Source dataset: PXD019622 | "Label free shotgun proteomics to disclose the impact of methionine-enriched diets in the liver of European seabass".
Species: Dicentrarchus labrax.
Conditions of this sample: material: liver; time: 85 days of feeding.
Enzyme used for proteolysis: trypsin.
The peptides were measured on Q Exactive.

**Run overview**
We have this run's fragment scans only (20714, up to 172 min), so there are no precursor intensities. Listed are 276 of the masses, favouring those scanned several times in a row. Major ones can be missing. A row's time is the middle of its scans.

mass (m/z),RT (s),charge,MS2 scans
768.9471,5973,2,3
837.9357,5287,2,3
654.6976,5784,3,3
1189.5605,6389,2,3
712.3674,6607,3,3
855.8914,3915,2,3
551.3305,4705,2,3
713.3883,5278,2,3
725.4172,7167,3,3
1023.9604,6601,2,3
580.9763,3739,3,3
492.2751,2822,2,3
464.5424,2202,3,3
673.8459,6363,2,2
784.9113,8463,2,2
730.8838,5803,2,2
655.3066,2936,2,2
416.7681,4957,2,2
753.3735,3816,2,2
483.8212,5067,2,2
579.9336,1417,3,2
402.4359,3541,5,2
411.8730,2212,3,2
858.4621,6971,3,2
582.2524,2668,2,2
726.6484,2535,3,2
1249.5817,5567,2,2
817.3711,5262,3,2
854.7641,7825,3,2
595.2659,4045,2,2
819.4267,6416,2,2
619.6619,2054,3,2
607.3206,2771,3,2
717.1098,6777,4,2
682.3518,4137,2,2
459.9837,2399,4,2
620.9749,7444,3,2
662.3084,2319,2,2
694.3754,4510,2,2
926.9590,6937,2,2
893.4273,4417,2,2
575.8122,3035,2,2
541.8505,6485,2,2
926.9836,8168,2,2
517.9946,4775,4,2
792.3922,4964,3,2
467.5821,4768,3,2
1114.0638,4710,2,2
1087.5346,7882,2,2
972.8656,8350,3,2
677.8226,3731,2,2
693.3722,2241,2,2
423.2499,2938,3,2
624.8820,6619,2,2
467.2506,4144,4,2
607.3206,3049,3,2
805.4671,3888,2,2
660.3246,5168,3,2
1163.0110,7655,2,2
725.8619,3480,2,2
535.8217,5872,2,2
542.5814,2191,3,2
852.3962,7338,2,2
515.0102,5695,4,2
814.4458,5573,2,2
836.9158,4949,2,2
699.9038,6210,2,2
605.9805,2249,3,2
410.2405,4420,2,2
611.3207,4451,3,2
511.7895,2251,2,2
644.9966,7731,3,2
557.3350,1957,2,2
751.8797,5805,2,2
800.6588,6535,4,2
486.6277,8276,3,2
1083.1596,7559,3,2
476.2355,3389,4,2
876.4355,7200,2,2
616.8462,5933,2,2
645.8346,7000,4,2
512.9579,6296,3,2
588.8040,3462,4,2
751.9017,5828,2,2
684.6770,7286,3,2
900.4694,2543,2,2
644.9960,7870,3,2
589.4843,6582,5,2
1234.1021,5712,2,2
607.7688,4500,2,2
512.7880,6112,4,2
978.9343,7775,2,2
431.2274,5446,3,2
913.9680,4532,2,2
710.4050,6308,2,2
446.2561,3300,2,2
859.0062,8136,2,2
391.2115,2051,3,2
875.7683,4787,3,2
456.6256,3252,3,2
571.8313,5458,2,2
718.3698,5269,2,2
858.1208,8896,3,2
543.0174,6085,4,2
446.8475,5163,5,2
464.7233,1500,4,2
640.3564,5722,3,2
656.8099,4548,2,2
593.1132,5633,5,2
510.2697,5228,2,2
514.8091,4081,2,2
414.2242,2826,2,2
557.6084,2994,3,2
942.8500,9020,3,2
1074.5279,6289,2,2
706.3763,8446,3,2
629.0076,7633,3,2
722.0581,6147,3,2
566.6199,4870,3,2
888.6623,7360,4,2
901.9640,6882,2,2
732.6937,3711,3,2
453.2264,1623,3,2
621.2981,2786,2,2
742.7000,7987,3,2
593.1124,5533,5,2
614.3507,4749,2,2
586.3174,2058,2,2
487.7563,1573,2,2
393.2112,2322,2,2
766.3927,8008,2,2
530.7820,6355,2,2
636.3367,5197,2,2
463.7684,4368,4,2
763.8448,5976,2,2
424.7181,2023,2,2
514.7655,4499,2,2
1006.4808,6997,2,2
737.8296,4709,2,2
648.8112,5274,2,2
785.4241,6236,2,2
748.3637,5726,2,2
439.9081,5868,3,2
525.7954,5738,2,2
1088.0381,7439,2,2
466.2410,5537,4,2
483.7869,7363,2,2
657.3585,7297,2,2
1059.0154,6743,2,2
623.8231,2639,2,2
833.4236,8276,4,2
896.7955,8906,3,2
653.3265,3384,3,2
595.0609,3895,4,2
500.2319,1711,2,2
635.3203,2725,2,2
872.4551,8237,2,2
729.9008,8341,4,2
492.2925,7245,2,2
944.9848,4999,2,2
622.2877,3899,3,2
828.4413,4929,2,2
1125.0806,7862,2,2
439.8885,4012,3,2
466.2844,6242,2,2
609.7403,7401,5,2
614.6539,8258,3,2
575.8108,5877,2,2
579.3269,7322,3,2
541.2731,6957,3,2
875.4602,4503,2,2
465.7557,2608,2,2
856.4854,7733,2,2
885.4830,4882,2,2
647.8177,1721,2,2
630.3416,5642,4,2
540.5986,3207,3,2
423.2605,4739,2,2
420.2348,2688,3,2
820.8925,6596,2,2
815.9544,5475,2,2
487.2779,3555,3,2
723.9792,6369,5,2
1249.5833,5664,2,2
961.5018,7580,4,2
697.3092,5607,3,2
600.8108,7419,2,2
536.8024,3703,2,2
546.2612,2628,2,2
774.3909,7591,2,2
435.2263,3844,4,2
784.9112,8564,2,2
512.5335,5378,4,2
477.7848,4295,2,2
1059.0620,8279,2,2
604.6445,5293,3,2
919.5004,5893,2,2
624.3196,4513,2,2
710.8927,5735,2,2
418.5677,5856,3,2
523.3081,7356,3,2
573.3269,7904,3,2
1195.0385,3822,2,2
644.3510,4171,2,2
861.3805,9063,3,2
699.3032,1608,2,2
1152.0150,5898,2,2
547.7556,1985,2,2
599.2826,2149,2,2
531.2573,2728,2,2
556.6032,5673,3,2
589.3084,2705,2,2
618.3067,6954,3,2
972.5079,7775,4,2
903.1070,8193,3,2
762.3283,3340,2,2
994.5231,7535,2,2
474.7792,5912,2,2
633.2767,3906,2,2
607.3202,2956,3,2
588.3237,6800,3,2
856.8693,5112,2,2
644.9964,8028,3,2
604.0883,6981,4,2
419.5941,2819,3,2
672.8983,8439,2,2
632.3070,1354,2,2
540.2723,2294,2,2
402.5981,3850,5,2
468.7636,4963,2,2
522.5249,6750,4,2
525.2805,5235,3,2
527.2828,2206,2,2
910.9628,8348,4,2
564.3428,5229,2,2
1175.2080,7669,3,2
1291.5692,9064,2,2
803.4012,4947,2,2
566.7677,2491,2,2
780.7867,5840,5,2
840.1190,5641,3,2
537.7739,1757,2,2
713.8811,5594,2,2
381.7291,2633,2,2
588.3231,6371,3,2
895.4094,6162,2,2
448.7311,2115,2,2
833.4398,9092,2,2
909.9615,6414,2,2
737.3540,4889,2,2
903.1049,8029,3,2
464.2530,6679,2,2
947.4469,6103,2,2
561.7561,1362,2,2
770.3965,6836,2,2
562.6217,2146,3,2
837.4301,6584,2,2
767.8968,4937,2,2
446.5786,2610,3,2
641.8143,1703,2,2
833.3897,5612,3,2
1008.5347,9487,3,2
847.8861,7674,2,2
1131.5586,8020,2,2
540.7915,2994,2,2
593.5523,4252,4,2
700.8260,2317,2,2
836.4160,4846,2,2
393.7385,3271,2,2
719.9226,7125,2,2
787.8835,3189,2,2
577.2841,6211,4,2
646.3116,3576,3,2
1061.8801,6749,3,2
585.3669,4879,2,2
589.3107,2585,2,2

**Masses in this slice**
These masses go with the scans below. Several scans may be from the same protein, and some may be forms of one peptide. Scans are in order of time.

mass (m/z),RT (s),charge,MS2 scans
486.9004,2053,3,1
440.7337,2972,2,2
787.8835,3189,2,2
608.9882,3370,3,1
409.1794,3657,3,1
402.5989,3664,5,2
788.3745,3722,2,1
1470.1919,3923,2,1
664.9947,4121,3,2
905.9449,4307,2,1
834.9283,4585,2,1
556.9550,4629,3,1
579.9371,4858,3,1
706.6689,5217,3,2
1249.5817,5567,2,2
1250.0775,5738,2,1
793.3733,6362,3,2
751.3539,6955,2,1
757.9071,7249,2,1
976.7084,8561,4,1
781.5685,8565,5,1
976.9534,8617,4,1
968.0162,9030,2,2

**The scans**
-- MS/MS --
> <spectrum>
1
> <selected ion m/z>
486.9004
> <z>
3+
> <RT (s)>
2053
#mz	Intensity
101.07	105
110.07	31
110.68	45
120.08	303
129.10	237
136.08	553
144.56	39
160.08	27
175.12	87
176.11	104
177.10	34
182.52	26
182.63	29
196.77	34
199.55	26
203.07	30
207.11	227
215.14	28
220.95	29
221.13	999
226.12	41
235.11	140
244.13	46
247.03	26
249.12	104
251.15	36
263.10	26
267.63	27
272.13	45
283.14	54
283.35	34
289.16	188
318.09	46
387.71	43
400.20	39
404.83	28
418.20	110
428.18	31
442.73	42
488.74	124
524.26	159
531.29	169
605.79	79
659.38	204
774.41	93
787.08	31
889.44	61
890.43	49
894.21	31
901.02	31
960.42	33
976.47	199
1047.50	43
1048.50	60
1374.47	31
First choice: TFYASDDKLENR
Assignment confidence: secure, 99%
Competing matches: none
Source protein: Hcy-binding domain-containing protein (A0A8C4IDY6)
Fragment annotation: 175.12 (y1), 289.16 (y2), 418.20 (y3), 531.29 (y4), 659.38 (y5), 774.41 (y6), 387.71 (y6++), 889.44 (y7), 976.47 (y8), 488.74 (y8++), 1047.50 (y9), 524.26 (y9++), 605.79 (y10++), 249.12 (b2), 272.13 (y2-NH3), 400.20 (y3-H2O), 221.13 (a2), 203.07 (int. SD), 207.11 (int. YA-CO), 235.11 (int. YA), 244.13 (int. DK), 318.09 (int. SDD), 120.08 (imm F), 136.08 (imm Y)

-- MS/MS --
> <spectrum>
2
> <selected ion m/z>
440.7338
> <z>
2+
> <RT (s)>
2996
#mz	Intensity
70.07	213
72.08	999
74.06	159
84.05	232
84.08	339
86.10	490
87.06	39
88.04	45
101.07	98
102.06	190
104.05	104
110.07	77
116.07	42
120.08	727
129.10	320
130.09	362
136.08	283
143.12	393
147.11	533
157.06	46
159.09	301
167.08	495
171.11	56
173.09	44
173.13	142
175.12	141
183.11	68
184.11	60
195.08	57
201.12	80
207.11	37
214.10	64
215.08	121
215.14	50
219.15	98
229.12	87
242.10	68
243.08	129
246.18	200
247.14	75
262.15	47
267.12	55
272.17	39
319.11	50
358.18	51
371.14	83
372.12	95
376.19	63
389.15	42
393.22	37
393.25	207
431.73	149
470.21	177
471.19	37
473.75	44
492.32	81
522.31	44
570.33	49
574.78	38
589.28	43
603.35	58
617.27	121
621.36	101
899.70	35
First choice: QMEVFVK
Assignment confidence: secure, 99%
Competing matches: none
Source protein: Hcy-binding domain-containing protein (A0A8C4IDY6)
Fragment annotation: 147.11 (y1), 246.18 (y2), 393.25 (y3), 492.32 (y4), 621.36 (y5), 389.15 (b3), 129.10 (y1-H2O), 130.09 (y1-NH3), 603.35 (y5-H2O), 242.10 (b2-H2O), 243.08 (b2-NH3), 371.14 (b3-H2O), 372.12 (b3-NH3), 470.21 (b4-H2O), 471.19 (b4-NH3), 617.27 (b5-H2O), 101.07 (a1), 431.73 (prec-H2O++), 201.12 (int. EV-CO), 219.15 (int. VF-CO), 229.12 (int. EV), 247.14 (int. VF), 358.18 (int. EVF-H2O), 376.19 (int. EVF), 72.08 (imm V), 84.05 (imm E-H2O), 84.08 (imm K-NH3), 102.06 (imm E), 104.05 (imm M), 120.08 (imm F)

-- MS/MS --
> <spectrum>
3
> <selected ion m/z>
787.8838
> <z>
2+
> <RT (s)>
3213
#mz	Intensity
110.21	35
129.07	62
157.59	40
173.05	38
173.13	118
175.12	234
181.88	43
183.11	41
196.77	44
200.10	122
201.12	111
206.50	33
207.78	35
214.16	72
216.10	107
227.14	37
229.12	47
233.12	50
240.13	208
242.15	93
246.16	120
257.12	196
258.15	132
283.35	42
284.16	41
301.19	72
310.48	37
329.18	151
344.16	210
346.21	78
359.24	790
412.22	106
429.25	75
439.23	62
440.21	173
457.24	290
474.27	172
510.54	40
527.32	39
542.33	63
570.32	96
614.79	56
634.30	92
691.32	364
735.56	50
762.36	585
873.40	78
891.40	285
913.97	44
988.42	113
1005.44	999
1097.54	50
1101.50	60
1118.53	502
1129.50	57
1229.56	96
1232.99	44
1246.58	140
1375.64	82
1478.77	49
First choice: LSGAQINEAGC[+57.0215]DLAR
Assignment confidence: secure, 99%
Competing matches: none
Source protein: Hcy-binding domain-containing protein (A0A8C4IDY6)
Fragment annotation: 175.12 (y1), 246.16 (y2), 359.24 (y3), 474.27 (y4), 634.30 (y5), 691.32 (y6), 762.36 (y7), 891.40 (y8), 1005.44 (y9), 1118.53 (y10), 1246.58 (y11), 201.12 (b2), 258.15 (b3), 329.18 (b4), 457.24 (b5), 570.32 (b6), 1101.50 (b11), 873.40 (y8-H2O), 988.42 (y9-NH3), 1229.56 (y11-NH3), 614.79 (y11-H2O++), 183.11 (b2-H2O), 240.13 (b3-H2O), 439.23 (b5-H2O), 440.21 (b5-NH3), 173.13 (a2), 301.19 (a4), 429.25 (a5), 542.33 (a6), 129.07 (int. GA), 200.10 (int. AQ), 214.16 (int. QI-CO), 216.10 (int. SGA), 229.12 (int. DL), 242.15 (int. QI), 257.12 (int. GAQ), 344.16 (int. SGAQ)

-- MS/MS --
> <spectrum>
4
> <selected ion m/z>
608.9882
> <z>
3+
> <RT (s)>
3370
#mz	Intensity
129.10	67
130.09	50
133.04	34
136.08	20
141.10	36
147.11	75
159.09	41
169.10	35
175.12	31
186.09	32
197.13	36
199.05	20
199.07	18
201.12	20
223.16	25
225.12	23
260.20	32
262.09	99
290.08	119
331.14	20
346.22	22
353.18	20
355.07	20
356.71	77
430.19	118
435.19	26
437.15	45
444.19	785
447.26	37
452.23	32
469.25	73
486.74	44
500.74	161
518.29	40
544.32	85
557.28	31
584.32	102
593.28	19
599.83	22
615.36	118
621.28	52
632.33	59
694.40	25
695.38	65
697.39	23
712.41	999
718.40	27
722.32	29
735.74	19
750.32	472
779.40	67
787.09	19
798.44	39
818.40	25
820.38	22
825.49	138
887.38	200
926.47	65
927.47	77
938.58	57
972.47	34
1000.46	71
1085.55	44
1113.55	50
First choice: RDYWEHLLPASGRPK
Assignment confidence: secure, 99%
Competing matches: none
Source protein: Hcy-binding domain-containing protein (A0A8C4IDY6)
Fragment annotation: 147.11 (y1), 544.32 (y5), 615.36 (y6), 712.41 (y7), 356.71 (y7++), 825.49 (y8), 938.58 (y9), 621.28 (b4), 750.32 (b5), 887.38 (b6), 444.19 (b6++), 1000.46 (b7), 500.74 (b7++), 1113.55 (b8), 557.28 (b8++), 129.10 (y1-H2O), 130.09 (y1-NH3), 694.40 (y7-H2O), 695.38 (y7-NH3), 593.28 (a4), 722.32 (a5), 972.47 (a7), 1085.55 (a8), 141.10 (int. PA-CO), 169.10 (int. PA), 469.25 (int. PASGR), 136.08 (imm Y), 159.09 (imm W)

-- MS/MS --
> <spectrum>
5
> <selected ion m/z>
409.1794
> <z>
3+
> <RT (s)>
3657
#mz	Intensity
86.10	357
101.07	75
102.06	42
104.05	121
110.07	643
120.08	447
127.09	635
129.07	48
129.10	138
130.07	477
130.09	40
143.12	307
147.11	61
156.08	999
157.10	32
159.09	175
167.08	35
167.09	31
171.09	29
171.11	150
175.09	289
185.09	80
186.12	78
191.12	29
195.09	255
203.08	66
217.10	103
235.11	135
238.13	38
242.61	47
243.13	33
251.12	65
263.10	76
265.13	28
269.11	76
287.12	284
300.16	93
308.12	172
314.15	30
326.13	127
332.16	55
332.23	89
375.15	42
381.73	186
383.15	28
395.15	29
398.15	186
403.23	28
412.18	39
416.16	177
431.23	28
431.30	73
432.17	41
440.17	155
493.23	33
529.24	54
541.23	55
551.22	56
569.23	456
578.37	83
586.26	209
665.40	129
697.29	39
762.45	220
First choice: HGMWGAGLEMH
Assignment confidence: secure, 99%
Competing matches: none
Source protein: Hcy-binding domain-containing protein (A0A8C4IDY6)
Fragment annotation: 156.08 (y1), 287.12 (y2), 416.16 (y3), 529.24 (y4), 265.13 (y4++), 586.26 (y5), 195.09 (b2), 326.13 (b3), 569.23 (b5), 697.29 (b7), 269.11 (y2-H2O), 398.15 (y3-H2O), 308.12 (b3-H2O), 551.22 (b5-H2O), 167.09 (a2), 541.23 (a5), 101.07 (int. GA-CO), 129.07 (int. GA), 143.12 (int. GL-CO), 171.11 (int. GL), 243.13 (int. LE), 300.16 (int. GLE), 375.15 (int. GMW), 432.17 (int. GMWG), 86.10 (imm L/I), 102.06 (imm E), 104.05 (imm M), 110.07 (imm H), 159.09 (imm W)

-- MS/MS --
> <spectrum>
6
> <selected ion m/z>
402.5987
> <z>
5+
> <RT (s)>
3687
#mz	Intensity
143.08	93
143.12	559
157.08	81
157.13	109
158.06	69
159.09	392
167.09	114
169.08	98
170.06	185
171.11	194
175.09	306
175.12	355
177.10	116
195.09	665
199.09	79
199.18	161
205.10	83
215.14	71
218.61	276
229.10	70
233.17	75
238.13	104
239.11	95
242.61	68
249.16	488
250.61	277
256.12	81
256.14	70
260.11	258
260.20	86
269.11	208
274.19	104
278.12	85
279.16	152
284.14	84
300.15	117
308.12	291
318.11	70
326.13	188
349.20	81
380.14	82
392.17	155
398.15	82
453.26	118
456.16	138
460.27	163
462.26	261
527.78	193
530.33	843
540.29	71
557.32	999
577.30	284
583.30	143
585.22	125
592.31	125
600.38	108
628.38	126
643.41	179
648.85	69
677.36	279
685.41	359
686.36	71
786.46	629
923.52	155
First choice: HGM[+15.9949]WGAGLEMHTKPWVR
Assignment confidence: favoured, 70%
Competing matches: HGMW[+15.9949]GAGLEMHTKPWVR [outside chance, 30%]
The fragments leave the site open.
Source protein: Hcy-binding domain-containing protein (A0A8C4IDY6)
Fragment annotation for the first candidate: 175.12 (y1), 274.19 (y2), 460.27 (y3), 557.32 (y4), 279.16 (y4++), 685.41 (y5), 786.46 (y6), 923.52 (y7), 462.26 (y7++), 527.78 (y8++), 592.31 (y9++), 648.85 (y10++), 677.36 (y11++), 195.09 (b2), 585.22 (b5), 540.29 (y4-NH3), 453.26 (y7-H2O++), 583.30 (y9-H2O++), 278.12 (b3-CH4SO), 167.09 (a2), 143.12 (int. GL-CO), 171.11 (int. GL), 239.11 (int. HT), 256.14 (int. PW-CO), 269.11 (int. MH), 284.14 (int. PW), 300.15 (int. GLE), 380.14 (int. EMH-H2O), 398.15 (int. EMH), 159.09 (imm W)

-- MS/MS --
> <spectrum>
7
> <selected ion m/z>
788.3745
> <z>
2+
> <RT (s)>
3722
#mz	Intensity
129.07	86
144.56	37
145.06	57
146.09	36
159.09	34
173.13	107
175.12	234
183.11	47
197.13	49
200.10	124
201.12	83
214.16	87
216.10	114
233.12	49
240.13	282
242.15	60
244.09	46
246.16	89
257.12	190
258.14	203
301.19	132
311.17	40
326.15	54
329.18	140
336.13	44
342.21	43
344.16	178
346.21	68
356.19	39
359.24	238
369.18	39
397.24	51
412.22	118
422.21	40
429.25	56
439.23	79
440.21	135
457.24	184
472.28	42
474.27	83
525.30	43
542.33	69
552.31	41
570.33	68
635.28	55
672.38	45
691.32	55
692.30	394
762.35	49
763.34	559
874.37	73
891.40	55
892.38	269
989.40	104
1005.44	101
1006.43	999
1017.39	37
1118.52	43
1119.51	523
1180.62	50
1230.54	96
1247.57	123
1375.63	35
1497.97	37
First choice: unidentified

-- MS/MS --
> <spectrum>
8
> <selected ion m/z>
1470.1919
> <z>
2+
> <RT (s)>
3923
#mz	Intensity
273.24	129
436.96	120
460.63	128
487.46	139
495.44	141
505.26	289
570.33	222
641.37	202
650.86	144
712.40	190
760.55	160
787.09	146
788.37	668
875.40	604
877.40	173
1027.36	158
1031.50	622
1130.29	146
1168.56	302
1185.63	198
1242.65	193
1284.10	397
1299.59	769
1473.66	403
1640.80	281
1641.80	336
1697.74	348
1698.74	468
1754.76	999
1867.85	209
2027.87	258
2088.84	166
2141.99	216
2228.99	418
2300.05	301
First choice: TSGKPVAASLC[+57.0215]IGPEGDMHGVSPGEC[+57.0215]AVR
Assignment confidence: probable, 90%
Competing matches: none
Source protein: Hcy-binding domain-containing protein (A0A8C4IDY6)
Fragment annotation: 505.26 (y4), 788.37 (y7), 875.40 (y8), 1031.50 (y10), 1168.56 (y11), 1299.59 (y12), 1697.74 (y16), 1754.76 (y17), 1867.85 (y18), 2027.87 (y19), 570.33 (b6), 641.37 (b7), 712.40 (b8), 1185.63 (b12), 1242.65 (b13), 1640.80 (b17), 1641.80 (b17 isotope), 1698.74 (y16 isotope)

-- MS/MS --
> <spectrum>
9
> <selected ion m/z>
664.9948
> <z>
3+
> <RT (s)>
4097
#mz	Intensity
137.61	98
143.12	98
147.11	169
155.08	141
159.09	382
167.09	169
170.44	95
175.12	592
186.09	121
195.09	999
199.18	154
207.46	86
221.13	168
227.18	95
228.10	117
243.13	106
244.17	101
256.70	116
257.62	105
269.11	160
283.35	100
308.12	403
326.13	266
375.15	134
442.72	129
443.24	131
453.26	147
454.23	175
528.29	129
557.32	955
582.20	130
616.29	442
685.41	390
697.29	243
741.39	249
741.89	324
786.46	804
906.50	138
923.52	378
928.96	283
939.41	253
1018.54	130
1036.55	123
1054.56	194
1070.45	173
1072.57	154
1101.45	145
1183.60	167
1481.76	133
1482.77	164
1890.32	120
Relative to scan 5, the neutral mass is about 767.45 Da heavier. Recurring here: that scan's b2, b3 and b7. Moved by the same mass: scan 5's y1 to 923.52 (y7 here), y2 to 1054.56 (y8 here), y3 to 1183.60 (y9 here).
First choice: HGMWGAGLEMHTKPWVR
Assignment confidence: secure, 99%
Competing matches: none
Source protein: Hcy-binding domain-containing protein (A0A8C4IDY6)
Fragment annotation: 175.12 (y1), 557.32 (y4), 685.41 (y5), 786.46 (y6), 923.52 (y7), 1054.56 (y8), 1183.60 (y9), 1481.76 (y13), 741.39 (y13++), 195.09 (b2), 326.13 (b3), 697.29 (b7), 939.41 (b9), 1070.45 (b10), 443.24 (y3-NH3), 906.50 (y7-NH3), 453.26 (y7-H2O++), 1036.55 (y8-H2O), 308.12 (b3-H2O), 167.09 (a2), 186.09 (int. GAG), 243.13 (int. LE), 269.11 (int. MH), 375.15 (int. GMW), 159.09 (imm W), 741.89 (y13++ isotope), 1482.77 (y13 isotope)

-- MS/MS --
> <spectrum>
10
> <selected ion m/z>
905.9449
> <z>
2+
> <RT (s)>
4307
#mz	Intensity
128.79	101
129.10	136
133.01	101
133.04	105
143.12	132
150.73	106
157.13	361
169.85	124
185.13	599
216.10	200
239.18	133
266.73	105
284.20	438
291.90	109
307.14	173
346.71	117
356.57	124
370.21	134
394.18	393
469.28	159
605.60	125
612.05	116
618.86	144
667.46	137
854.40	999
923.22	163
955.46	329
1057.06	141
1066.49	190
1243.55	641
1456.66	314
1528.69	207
First choice: ALVAGGVC[+57.0215]QTPSYLSC[+57.0215]K
Assignment confidence: secure, 99%
Competing matches: none
Source protein: Hcy-binding domain-containing protein (A0A8C4IDY6)
Fragment annotation: 307.14 (y2), 394.18 (y3), 854.40 (y7), 955.46 (y8), 1243.55 (y10), 1456.66 (y13), 185.13 (b2), 284.20 (b3), 469.28 (b6), 129.10 (y1-H2O), 1066.49 (y9-NH3), 157.13 (a2), 133.04 (imm C(cam))

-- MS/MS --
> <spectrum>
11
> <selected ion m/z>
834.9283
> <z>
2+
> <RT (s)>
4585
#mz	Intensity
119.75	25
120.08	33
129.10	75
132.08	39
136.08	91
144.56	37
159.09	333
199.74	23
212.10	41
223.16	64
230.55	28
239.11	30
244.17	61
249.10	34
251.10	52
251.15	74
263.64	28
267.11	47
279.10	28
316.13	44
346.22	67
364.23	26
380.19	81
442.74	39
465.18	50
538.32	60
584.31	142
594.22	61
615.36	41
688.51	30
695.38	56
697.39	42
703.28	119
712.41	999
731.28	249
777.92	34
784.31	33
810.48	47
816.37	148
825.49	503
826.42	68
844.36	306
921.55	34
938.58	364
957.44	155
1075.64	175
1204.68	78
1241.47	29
Relative to scan 4, the neutral mass is about 156.10 Da lighter. Shared peaks include scan 4's y6, y7, y8 and y9. Moved by the same mass: scan 4's b4 to 465.18 (b3 here), b5 to 594.22 (b4 here), b6 to 731.28 (b5 here), b7 to 844.36 (b6 here), b8 to 957.44 (b7 here).
First choice: DYWEHLLPASGRPK
Assignment confidence: secure, 99%
Competing matches: none
Source protein: Hcy-binding domain-containing protein (A0A8C4IDY6)
Fragment annotation: 244.17 (y2), 615.36 (y6), 712.41 (y7), 825.49 (y8), 938.58 (y9), 1075.64 (y10), 538.32 (y10++), 1204.68 (y11), 279.10 (b2), 465.18 (b3), 594.22 (b4), 731.28 (b5), 844.36 (b6), 957.44 (b7), 129.10 (y1-H2O), 695.38 (y7-NH3), 921.55 (y9-NH3), 251.10 (a2), 703.28 (a5), 816.37 (a6), 826.42 (prec-NH3++), 223.16 (int. HL-CO), 239.11 (int. EH-CO), 249.10 (int. EH-H2O), 251.15 (int. HL), 267.11 (int. EH), 316.13 (int. WE), 364.23 (int. HLL), 380.19 (int. EHL), 136.08 (imm Y), 159.09 (imm W)

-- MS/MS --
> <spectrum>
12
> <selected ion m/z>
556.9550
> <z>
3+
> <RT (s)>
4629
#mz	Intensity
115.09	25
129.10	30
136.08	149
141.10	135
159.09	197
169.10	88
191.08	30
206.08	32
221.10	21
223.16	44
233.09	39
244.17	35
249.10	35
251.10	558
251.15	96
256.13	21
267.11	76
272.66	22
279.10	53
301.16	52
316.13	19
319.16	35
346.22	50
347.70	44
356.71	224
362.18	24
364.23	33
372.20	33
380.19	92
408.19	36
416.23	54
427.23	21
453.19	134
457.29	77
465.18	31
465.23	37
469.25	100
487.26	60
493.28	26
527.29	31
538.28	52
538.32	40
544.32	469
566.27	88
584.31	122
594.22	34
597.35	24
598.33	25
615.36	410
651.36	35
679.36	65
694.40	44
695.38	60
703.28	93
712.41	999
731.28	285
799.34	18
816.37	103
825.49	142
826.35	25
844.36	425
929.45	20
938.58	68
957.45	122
The same neutral mass as scan 11, at another charge. Shared peaks include scan 11's b6, b7, y2, y6, y7, y8, y9 and y10++.
First choice: DYWEHLLPASGRPK
Assignment confidence: secure, 99%
Competing matches: none
Source protein: Hcy-binding domain-containing protein (A0A8C4IDY6)
Fragment annotation: 244.17 (y2), 457.29 (y4), 544.32 (y5), 272.66 (y5++), 615.36 (y6), 712.41 (y7), 356.71 (y7++), 825.49 (y8), 938.58 (y9), 538.32 (y10++), 279.10 (b2), 465.18 (b3), 594.22 (b4), 731.28 (b5), 844.36 (b6), 957.45 (b7), 129.10 (y1-H2O), 527.29 (y5-NH3), 597.35 (y6-H2O), 598.33 (y6-NH3), 694.40 (y7-H2O), 695.38 (y7-NH3), 347.70 (y7-H2O++), 826.35 (b6-H2O), 251.10 (a2), 703.28 (a5), 816.37 (a6), 929.45 (a7), 141.10 (int. PA-CO), 169.10 (int. PA), 223.16 (int. HL-CO), 249.10 (int. EH-H2O), 251.15 (int. HL), 256.13 (int. PAS), 267.11 (int. EH), 301.16 (int. SGR), 316.13 (int. WE), 362.18 (int. EHL-H2O), 364.23 (int. HLL), 372.20 (int. ASGR), 380.19 (int. EHL), 453.19 (int. WEH), 469.25 (int. PASGR), 493.28 (int. EHLL), 566.27 (int. WEHL), 136.08 (imm Y), 159.09 (imm W)

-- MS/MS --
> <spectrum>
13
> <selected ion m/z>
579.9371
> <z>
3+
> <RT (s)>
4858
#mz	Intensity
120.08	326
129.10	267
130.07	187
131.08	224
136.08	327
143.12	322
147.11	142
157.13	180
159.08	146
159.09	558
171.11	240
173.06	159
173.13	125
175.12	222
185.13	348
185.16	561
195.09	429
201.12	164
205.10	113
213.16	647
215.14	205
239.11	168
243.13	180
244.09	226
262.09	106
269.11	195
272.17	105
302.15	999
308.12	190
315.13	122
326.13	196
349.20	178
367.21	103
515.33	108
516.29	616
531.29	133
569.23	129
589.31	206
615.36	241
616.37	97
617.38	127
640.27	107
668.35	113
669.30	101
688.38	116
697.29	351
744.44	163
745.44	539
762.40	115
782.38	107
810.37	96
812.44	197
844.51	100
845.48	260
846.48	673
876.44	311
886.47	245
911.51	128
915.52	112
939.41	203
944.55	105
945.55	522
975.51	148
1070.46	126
Compared with scan 9, the neutral mass is about 255.17 Da lighter. The peaks in common include scan 9's b2, b3, b7, b9 and b10. Moved by the same mass: that scan's y4 to 302.15 (y2 here), y6 to 531.29 (y4 here), y7 to 668.35 (y5 here).
First choice: HGMWGAGLEMHTKPW
Assignment confidence: secure, 99%
Competing matches: none
Source protein: Hcy-binding domain-containing protein (A0A8C4IDY6)
Fragment annotation: 205.10 (y1), 302.15 (y2), 531.29 (y4), 668.35 (y5), 195.09 (b2), 326.13 (b3), 569.23 (b5), 640.27 (b6), 697.29 (b7), 810.37 (b8), 939.41 (b9), 1070.46 (b10), 308.12 (b3-H2O), 669.30 (a7), 782.38 (a8), 349.20 (int. HTK-H2O), 367.21 (int. HTK), 159.09 (imm W)

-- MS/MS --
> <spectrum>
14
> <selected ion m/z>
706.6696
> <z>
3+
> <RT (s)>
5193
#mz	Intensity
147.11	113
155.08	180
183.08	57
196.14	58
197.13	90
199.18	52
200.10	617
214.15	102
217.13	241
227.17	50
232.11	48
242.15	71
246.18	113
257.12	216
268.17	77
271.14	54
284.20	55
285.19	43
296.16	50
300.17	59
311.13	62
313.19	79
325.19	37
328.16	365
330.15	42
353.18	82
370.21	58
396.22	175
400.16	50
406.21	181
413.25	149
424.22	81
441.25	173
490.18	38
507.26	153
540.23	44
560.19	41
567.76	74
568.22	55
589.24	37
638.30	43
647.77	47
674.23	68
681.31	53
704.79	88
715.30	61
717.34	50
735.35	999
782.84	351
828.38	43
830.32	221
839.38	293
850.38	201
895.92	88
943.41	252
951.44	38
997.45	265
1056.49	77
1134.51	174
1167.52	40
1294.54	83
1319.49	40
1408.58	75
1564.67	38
First choice: AGAQIIGVNC[+57.0215]HFDPMTC[+57.0215]VK
Assignment confidence: secure, 99%
Competing matches: none
Source protein: Hcy-binding domain-containing protein (A0A8C4IDY6)
Fragment annotation: 147.11 (y1), 246.18 (y2), 406.21 (y3), 507.26 (y4), 638.30 (y5), 735.35 (y6), 850.38 (y7), 997.45 (y8), 1134.51 (y9), 567.76 (y9++), 1294.54 (y10), 647.77 (y10++), 1408.58 (y11), 704.79 (y11++), 1564.67 (y13), 782.84 (y13++), 839.38 (y14++), 895.92 (y15++), 200.10 (b3), 328.16 (b4), 441.25 (b5), 717.34 (y6-H2O), 951.44 (y16-NH3++), 311.13 (b4-NH3), 424.22 (b5-NH3), 300.17 (a4), 413.25 (a5), 199.18 (int. II-CO), 214.15 (int. QI-CO), 227.17 (int. II), 242.15 (int. QI), 257.12 (int. GAQ), 271.14 (int. GVN), 284.20 (int. IIG), 313.19 (int. AQI), 330.15 (int. PMT), 370.21 (int. GAQI), 400.16 (int. HFD), 490.18 (int. PMTC[+57.0215]), 560.19 (int. C[+57.0215]HFD), 589.24 (int. PMTC[+57.0215]V)

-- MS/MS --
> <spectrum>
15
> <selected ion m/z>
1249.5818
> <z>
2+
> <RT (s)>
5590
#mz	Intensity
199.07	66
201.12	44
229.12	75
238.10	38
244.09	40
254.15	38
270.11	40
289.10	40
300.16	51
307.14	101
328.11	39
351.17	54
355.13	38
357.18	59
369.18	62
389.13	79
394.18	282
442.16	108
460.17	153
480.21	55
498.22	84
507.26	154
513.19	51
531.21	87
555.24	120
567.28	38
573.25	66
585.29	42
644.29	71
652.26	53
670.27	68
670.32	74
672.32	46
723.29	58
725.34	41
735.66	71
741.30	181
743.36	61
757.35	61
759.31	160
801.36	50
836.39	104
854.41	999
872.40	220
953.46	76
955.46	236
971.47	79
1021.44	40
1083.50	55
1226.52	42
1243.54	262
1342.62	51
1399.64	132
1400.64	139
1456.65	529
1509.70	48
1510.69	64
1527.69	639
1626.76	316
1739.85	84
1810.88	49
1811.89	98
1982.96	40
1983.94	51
Relative to scan 10, the neutral mass is about 687.27 Da heavier. Shared peaks include that scan's y2, y3, y7, y8, y10 and y13. Shifted by that mass: scan 10's b2 to 872.40 (b9 here), b3 to 971.47 (b10 here).
First choice: EVASEGDALVAGGVC[+57.0215]QTPSYLSC[+57.0215]K
Assignment confidence: secure, 99%
Competing matches: none
Source protein: Hcy-binding domain-containing protein (A0A8C4IDY6)
Fragment annotation: 307.14 (y2), 394.18 (y3), 507.26 (y4), 670.32 (y5), 757.35 (y6), 854.41 (y7), 955.46 (y8), 1083.50 (y9), 1243.54 (y10), 1342.62 (y11), 1399.64 (y12), 1456.65 (y13), 1527.69 (y14), 1626.76 (y15), 1739.85 (y16), 1810.88 (y17), 229.12 (b2), 300.16 (b3), 573.25 (b6), 759.31 (b8), 872.40 (b9), 971.47 (b10), 836.39 (y7-H2O), 1226.52 (y10-NH3), 369.18 (b4-H2O), 498.22 (b5-H2O), 555.24 (b6-H2O), 670.27 (b7-H2O), 741.30 (b8-H2O), 953.46 (b10-H2O), 201.12 (a2), 244.09 (int. GDA), 289.10 (int. C[+57.0215]Q), 357.18 (int. GDAL), 389.13 (int. SEGD), 1400.64 (y12 isotope), 1811.89 (y17 isotope)

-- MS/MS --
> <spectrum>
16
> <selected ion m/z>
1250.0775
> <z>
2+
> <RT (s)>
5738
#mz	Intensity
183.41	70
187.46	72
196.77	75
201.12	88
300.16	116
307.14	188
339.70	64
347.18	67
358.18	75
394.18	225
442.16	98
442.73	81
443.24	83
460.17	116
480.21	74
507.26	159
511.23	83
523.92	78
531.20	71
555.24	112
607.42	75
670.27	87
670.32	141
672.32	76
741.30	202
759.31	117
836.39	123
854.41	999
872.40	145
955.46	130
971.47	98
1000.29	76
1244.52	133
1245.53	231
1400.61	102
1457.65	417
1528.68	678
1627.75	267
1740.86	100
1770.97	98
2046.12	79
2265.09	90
Against scan 15, this peptide measures about 0.99 Da heavier. Shared peaks include that scan's b9, b10, y2, y3, y4, y5, y7 and y8. Moved by the same mass: that scan's y10 to 1244.52, y12 to 1400.61, y13 to 1457.65, y14 to 1528.68, y15 to 1627.75.
First choice: EVASEGDALVAGGVC[+57.0215]Q[+0.9840]TPSYLSC[+57.0215]K
Assignment confidence: secure, 99%
Competing matches: none
Source protein: Hcy-binding domain-containing protein (A0A8C4IDY6)
Fragment annotation: 307.14 (y2), 394.18 (y3), 507.26 (y4), 670.32 (y5), 854.41 (y7), 955.46 (y8), 1244.52 (y10), 1400.61 (y12), 1457.65 (y13), 1528.68 (y14), 1627.75 (y15), 300.16 (b3), 759.31 (b8), 872.40 (b9), 971.47 (b10), 836.39 (y7-H2O), 555.24 (b6-H2O), 670.27 (b7-H2O), 741.30 (b8-H2O), 201.12 (a2)

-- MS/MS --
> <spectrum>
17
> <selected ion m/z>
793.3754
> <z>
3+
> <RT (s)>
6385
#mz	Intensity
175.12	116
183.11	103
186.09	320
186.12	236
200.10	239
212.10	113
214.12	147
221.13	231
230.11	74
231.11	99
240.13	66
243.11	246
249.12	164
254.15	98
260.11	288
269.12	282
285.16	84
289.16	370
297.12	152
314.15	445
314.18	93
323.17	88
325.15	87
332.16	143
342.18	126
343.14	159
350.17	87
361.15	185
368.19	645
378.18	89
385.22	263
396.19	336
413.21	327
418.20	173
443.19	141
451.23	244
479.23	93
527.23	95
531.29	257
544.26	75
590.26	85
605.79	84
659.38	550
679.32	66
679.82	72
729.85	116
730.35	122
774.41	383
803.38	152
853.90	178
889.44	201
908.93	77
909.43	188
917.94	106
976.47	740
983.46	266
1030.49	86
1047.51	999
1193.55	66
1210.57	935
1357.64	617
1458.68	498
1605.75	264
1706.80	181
Against scan 1, this peptide measures about 919.43 Da heavier. Shared peaks include scan 1's y3, y4, y5, y6, y7, y8, y9 and y10++.
First choice: AGANVMQTFTFYASDDKLENR
Assignment confidence: secure, 99%
Competing matches: none
Source protein: Hcy-binding domain-containing protein (A0A8C4IDY6)
Fragment annotation: 175.12 (y1), 289.16 (y2), 418.20 (y3), 531.29 (y4), 659.38 (y5), 774.41 (y6), 889.44 (y7), 976.47 (y8), 1047.51 (y9), 1210.57 (y10), 605.79 (y10++), 1357.64 (y11), 679.32 (y11++), 1458.68 (y12), 729.85 (y12++), 1605.75 (y13), 803.38 (y13++), 1706.80 (y14), 853.90 (y14++), 917.94 (y15++), 983.46 (y16++), 200.10 (b3), 314.15 (b4), 413.21 (b5), 544.26 (b6), 1193.55 (y10-NH3), 908.93 (y15-H2O++), 909.43 (y15-NH3++), 297.12 (b4-NH3), 396.19 (b5-NH3), 527.23 (b6-NH3), 385.22 (a5), 186.09 (int. AN), 186.12 (int. NV-CO), 212.10 (int. QT-H2O), 214.12 (int. NV), 221.13 (int. TF-CO), 230.11 (int. QT), 231.11 (int. TF-H2O), 243.11 (int. GAN), 249.12 (int. TF), 260.11 (int. MQ), 285.16 (int. ANV), 332.16 (int. TFT-H2O), 342.18 (int. GANV), 343.14 (int. MQT-H2O), 350.17 (int. TFT), 361.15 (int. MQT), 679.82 (y11++ isotope), 730.35 (y12++ isotope)

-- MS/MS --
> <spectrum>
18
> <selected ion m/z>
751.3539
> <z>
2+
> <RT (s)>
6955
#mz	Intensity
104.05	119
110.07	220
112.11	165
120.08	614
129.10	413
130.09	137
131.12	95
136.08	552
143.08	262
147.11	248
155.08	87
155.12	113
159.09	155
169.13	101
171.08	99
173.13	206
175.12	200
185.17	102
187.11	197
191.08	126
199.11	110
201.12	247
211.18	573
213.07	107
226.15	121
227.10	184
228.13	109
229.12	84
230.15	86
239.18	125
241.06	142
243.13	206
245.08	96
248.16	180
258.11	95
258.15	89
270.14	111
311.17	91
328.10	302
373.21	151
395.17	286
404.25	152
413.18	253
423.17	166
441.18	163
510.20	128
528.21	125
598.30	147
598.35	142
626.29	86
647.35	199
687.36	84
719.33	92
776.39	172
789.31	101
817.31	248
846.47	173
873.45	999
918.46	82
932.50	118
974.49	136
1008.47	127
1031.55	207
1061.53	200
First choice: C[+39.9949]PSLSTPEGWGVTK
Assignment confidence: favoured, 75%
Competing matches: none
Source protein: Hcy-binding domain-containing protein (A0A8C4IDY6), if the peptide is right
Fragment annotation: 147.11 (y1), 248.16 (y2), 404.25 (y4), 647.35 (y6), 776.39 (y7), 873.45 (y8), 974.49 (y9), 1061.53 (y10), 241.06 (b2), 328.10 (b3), 441.18 (b4), 528.21 (b5), 129.10 (y1-H2O), 130.09 (y1-NH3), 230.15 (y2-H2O), 423.17 (b4-H2O), 510.20 (b5-H2O), 213.07 (a2), 413.18 (a4), 258.15 (int. GVT), 626.29 (int. PEGWGV), 159.09 (imm W)

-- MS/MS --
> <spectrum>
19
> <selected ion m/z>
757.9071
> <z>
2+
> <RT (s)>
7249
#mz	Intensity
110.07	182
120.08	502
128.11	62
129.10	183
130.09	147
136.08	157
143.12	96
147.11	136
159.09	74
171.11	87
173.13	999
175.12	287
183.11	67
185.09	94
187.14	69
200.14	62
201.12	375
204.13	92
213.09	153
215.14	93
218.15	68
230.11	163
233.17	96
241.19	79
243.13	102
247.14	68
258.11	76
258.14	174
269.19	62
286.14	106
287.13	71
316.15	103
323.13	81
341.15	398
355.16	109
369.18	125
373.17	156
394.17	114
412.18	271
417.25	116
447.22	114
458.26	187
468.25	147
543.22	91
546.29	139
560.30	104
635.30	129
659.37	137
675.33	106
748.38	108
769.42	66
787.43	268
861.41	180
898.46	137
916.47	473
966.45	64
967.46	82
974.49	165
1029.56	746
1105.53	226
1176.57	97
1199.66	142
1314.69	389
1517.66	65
First choice: TVDGILEQIELER
Assignment confidence: secure, 99%
Competing matches: none
Source protein: Cullin-4A (A0A8C4ER86)
Fragment annotation: 175.12 (y1), 417.25 (y3), 546.29 (y4), 659.37 (y5), 787.43 (y6), 916.47 (y7), 1029.56 (y8), 1199.66 (y10), 1314.69 (y11), 201.12 (b2), 316.15 (b3), 373.17 (b4), 287.13 (y2-NH3), 769.42 (y6-H2O), 898.46 (y7-H2O), 183.11 (b2-H2O), 355.16 (b4-H2O), 468.25 (b5-H2O), 173.13 (a2), 143.12 (int. GI-CO), 171.11 (int. GI), 215.14 (int. LE-CO), 230.11 (int. EQ-CO), 243.13 (int. LE), 258.11 (int. EQ), 286.14 (int. DGI)

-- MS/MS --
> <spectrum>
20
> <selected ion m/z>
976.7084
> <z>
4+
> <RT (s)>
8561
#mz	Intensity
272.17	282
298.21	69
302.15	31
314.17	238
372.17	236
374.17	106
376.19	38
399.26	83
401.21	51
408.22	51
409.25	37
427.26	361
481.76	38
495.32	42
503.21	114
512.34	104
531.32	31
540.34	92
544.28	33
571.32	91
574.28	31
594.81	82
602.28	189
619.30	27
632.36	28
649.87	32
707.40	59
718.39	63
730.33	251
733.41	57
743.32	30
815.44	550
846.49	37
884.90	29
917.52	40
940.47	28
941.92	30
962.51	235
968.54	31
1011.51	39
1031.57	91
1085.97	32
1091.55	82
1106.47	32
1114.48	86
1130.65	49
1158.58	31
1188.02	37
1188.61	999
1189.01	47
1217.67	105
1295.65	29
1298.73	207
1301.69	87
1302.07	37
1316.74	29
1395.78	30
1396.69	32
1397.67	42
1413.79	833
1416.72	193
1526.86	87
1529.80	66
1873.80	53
First choice: AHYMVQPLAFHTPDC[+57.0215]NC[+57.0215]QGFIDLPEFPFGLEPR
Assignment confidence: secure, 99%
Competing matches: none
Source protein: Hcy-binding domain-containing protein (A0A8C4IDY6)
Fragment annotation: 272.17 (y2), 401.21 (y3), 571.32 (y5), 718.39 (y6), 815.44 (y7), 408.22 (y7++), 962.51 (y8), 481.76 (y8++), 1091.55 (y9), 1188.61 (y10), 594.81 (y10++), 1301.69 (y11), 1416.72 (y12), 1529.80 (y13), 372.17 (b3), 503.21 (b4), 602.28 (b5), 730.33 (b6), 940.47 (b8), 1011.51 (b9), 1158.58 (b10), 1396.69 (b12), 884.90 (b15++), 941.92 (b16++), 1085.97 (b18++), 1114.48 (b19++), 743.32 (b19+++), 1188.02 (b20++), 1302.07 (b22++), 574.28 (a5), 302.15 (int. PFG), 374.17 (int. PEF), 376.19 (int. FID), 544.28 (int. PFGLE)
Probably co-isolated: LLAELPVSVNALTGVDLTK, charge 2, m/z 977.07; its peaks: 298.21 (b3), 427.26 (b4), 540.34 (b5), 632.36 (y6), 733.41 (y7), 846.49 (y8), 917.52 (y9), 1031.57 (y10), 1130.65 (y11), 1217.67 (y12), 1316.74 (y13), 1413.79 (y14)

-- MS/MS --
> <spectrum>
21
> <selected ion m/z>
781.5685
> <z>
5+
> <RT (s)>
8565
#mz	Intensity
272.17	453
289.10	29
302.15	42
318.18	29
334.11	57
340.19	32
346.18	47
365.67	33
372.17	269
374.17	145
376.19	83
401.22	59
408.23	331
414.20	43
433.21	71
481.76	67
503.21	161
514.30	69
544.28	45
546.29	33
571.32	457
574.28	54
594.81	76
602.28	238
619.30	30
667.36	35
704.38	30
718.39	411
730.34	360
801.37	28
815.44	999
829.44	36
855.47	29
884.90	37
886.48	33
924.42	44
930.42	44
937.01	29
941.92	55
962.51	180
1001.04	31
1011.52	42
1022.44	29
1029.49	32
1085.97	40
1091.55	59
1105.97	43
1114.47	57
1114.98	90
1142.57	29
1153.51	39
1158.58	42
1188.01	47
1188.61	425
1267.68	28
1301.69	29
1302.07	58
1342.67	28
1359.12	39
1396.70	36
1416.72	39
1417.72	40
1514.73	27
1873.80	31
Same neutral mass as scan 20, in a different charge state and at about the same time. Recurring here: that scan's y7++, y8, y8++, y9, y10, y10++, y11 and y12.
First choice: AHYMVQPLAFHTPDC[+57.0215]NC[+57.0215]QGFIDLPEFPFGLEPR
Assignment confidence: secure, 99%
Competing matches: none
Source protein: Hcy-binding domain-containing protein (A0A8C4IDY6)
Fragment annotation: 272.17 (y2), 401.22 (y3), 514.30 (y4), 571.32 (y5), 718.39 (y6), 815.44 (y7), 408.23 (y7++), 962.51 (y8), 481.76 (y8++), 1091.55 (y9), 1188.61 (y10), 594.81 (y10++), 1301.69 (y11), 1416.72 (y12), 372.17 (b3), 503.21 (b4), 602.28 (b5), 730.34 (b6), 365.67 (b6++), 414.20 (b7++), 1011.52 (b9), 1158.58 (b10), 1396.70 (b12), 884.90 (b15++), 941.92 (b16++), 1085.97 (b18++), 1114.47 (b19++), 1188.01 (b20++), 1302.07 (b22++), 1105.97 (b19-NH3++), 574.28 (a5), 289.10 (int. C[+57.0215]Q), 302.15 (int. PFG), 318.18 (int. GFI), 340.19 (int. LPE), 374.17 (int. PEF), 376.19 (int. FID), 433.21 (int. GFID), 544.28 (int. PFGLE), 667.36 (int. PLAFHT), 1114.98 (b19++ isotope), 1417.72 (y12 isotope)

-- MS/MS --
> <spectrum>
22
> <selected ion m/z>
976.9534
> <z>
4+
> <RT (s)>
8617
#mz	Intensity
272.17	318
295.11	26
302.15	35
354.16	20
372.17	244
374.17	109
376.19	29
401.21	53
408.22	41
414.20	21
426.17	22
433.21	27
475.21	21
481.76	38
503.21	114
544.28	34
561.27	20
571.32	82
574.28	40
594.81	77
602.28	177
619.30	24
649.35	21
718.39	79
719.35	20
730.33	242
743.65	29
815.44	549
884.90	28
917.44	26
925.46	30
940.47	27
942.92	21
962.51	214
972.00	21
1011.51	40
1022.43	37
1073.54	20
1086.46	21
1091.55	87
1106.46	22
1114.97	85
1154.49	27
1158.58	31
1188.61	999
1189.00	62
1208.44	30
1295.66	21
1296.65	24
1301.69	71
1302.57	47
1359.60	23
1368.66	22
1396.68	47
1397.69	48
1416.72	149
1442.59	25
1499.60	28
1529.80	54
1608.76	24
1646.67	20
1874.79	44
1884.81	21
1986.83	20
Compared with scan 21, this peptide measures about 0.98 Da heavier. Shared peaks include scan 21's y7++, y8, y8++, y9, y10, y10++, y11 and y12. Moved by the same mass, divided by the ion's charge: scan 21's b18++ to 1086.46, b19++ to 1114.97, b22++ to 1302.57.
First choice: AHYMVQPLAFHTPDC[+57.0215]N[+0.9840]C[+57.0215]QGFIDLPEFPFGLEPR
Assignment confidence: probable, 95%
Competing matches: none
Source protein: Hcy-binding domain-containing protein (A0A8C4IDY6)
Fragment annotation: 272.17 (y2), 401.21 (y3), 571.32 (y5), 718.39 (y6), 815.44 (y7), 408.22 (y7++), 962.51 (y8), 481.76 (y8++), 1091.55 (y9), 1188.61 (y10), 594.81 (y10++), 1301.69 (y11), 1416.72 (y12), 1529.80 (y13), 372.17 (b3), 503.21 (b4), 602.28 (b5), 730.33 (b6), 414.20 (b7++), 940.47 (b8), 1011.51 (b9), 1158.58 (b10), 1396.68 (b12), 1608.76 (b14), 884.90 (b15++), 1022.43 (b17++), 1086.46 (b18++), 1114.97 (b19++), 743.65 (b19+++), 1302.57 (b22++), 1073.54 (y9-H2O), 354.16 (b3-H2O), 1106.46 (b19-NH3++), 475.21 (a4), 574.28 (a5), 295.11 (int. YM), 302.15 (int. PFG), 374.17 (int. PEF), 376.19 (int. FID), 433.21 (int. GFID), 544.28 (int. PFGLE), 1397.69 (b12 isotope)

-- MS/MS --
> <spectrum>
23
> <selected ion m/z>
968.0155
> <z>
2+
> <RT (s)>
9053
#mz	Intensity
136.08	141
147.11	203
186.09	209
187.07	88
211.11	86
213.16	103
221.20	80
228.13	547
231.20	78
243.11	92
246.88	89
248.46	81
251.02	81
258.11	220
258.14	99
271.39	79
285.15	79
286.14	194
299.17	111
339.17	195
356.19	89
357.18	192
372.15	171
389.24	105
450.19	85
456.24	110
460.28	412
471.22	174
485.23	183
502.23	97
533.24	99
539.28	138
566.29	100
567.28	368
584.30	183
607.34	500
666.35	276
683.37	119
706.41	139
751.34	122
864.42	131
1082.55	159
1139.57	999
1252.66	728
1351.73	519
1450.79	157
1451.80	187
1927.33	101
First choice: LNAGEVVIGDGGFVFALEK
Assignment confidence: secure, 99%
Competing matches: none
Source protein: Hcy-binding domain-containing protein (A0A8C4IDY6)
Fragment annotation: 147.11 (y1), 389.24 (y3), 460.28 (y4), 607.34 (y5), 706.41 (y6), 1139.57 (y11), 1252.66 (y12), 1351.73 (y13), 1450.79 (y14), 228.13 (b2), 299.17 (b3), 356.19 (b4), 485.23 (b5), 584.30 (b6), 683.37 (b7), 1082.55 (b12), 258.14 (y2-H2O), 211.11 (b2-NH3), 339.17 (b4-NH3), 566.29 (b6-H2O), 567.28 (b6-NH3), 666.35 (b7-NH3), 186.09 (int. NA), 187.07 (int. GE), 213.16 (int. VI), 243.11 (int. NAG), 258.11 (int. AGE), 286.14 (int. GEV), 357.18 (int. AGEV), 372.15 (int. NAGE), 1451.80 (y14 isotope)

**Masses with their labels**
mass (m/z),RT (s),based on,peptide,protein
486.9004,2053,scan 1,TFYASDDKLENR,Hcy-binding domain-containing protein (A0A8C4IDY6)
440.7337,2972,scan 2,QMEVFVK,Hcy-binding domain-containing protein (A0A8C4IDY6)
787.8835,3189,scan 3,LSGAQINEAGC[+57.0215]DLAR,Hcy-binding domain-containing protein (A0A8C4IDY6)
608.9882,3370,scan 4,RDYWEHLLPASGRPK,Hcy-binding domain-containing protein (A0A8C4IDY6)
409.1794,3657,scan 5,HGMWGAGLEMH,Hcy-binding domain-containing protein (A0A8C4IDY6)
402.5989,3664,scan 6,HGM[+15.9949]WGAGLEMHTKPWVR (site uncertain),Hcy-binding domain-containing protein (A0A8C4IDY6)
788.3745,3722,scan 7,no label,-
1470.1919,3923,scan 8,TSGKPVAASLC[+57.0215]IGPEGDMHGVSPGEC[+57.0215]AVR,Hcy-binding domain-containing protein (A0A8C4IDY6)
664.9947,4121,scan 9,HGMWGAGLEMHTKPWVR,Hcy-binding domain-containing protein (A0A8C4IDY6)
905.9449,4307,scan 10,ALVAGGVC[+57.0215]QTPSYLSC[+57.0215]K,Hcy-binding domain-containing protein (A0A8C4IDY6)
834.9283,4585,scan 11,DYWEHLLPASGRPK,Hcy-binding domain-containing protein (A0A8C4IDY6)
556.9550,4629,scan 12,DYWEHLLPASGRPK,Hcy-binding domain-containing protein (A0A8C4IDY6)
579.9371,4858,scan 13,HGMWGAGLEMHTKPW,Hcy-binding domain-containing protein (A0A8C4IDY6)
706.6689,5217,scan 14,AGAQIIGVNC[+57.0215]HFDPMTC[+57.0215]VK,Hcy-binding domain-containing protein (A0A8C4IDY6)
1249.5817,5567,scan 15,EVASEGDALVAGGVC[+57.0215]QTPSYLSC[+57.0215]K,Hcy-binding domain-containing protein (A0A8C4IDY6)
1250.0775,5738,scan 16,EVASEGDALVAGGVC[+57.0215]Q[+0.9840]TPSYLSC[+57.0215]K,Hcy-binding domain-containing protein (A0A8C4IDY6)
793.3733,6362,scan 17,AGANVMQTFTFYASDDKLENR,Hcy-binding domain-containing protein (A0A8C4IDY6)
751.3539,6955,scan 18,C[+39.9949]PSLSTPEGWGVTK (uncertain),"Hcy-binding domain-containing protein (A0A8C4IDY6), if the peptide is right"
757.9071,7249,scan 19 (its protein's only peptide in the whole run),TVDGILEQIELER,Cullin-4A (A0A8C4ER86) (rests on one peptide)
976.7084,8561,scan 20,AHYMVQPLAFHTPDC[+57.0215]NC[+57.0215]QGFIDLPEFPFGLEPR,Hcy-binding domain-containing protein (A0A8C4IDY6)
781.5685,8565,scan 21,AHYMVQPLAFHTPDC[+57.0215]NC[+57.0215]QGFIDLPEFPFGLEPR,Hcy-binding domain-containing protein (A0A8C4IDY6)
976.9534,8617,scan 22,AHYMVQPLAFHTPDC[+57.0215]N[+0.9840]C[+57.0215]QGFIDLPEFPFGLEPR,Hcy-binding domain-containing protein (A0A8C4IDY6)
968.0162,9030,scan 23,LNAGEVVIGDGGFVFALEK,Hcy-binding domain-containing protein (A0A8C4IDY6)

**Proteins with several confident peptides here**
- Scans 1, 2, 3, 4, 5, 6, 8, 9, 10, 11, 12, 13, 14, 15, 16, 17, 20, 21, 22 and 23: 15 peptides of Hcy-binding domain-containing protein (A0A8C4IDY6). These scans cover residues 12-30, 61-81, 87-125, 137-143, 169-197, 201-219, 235-267, 321-337 and 342-356 of its 401 residues. Scan 18 may belong here too.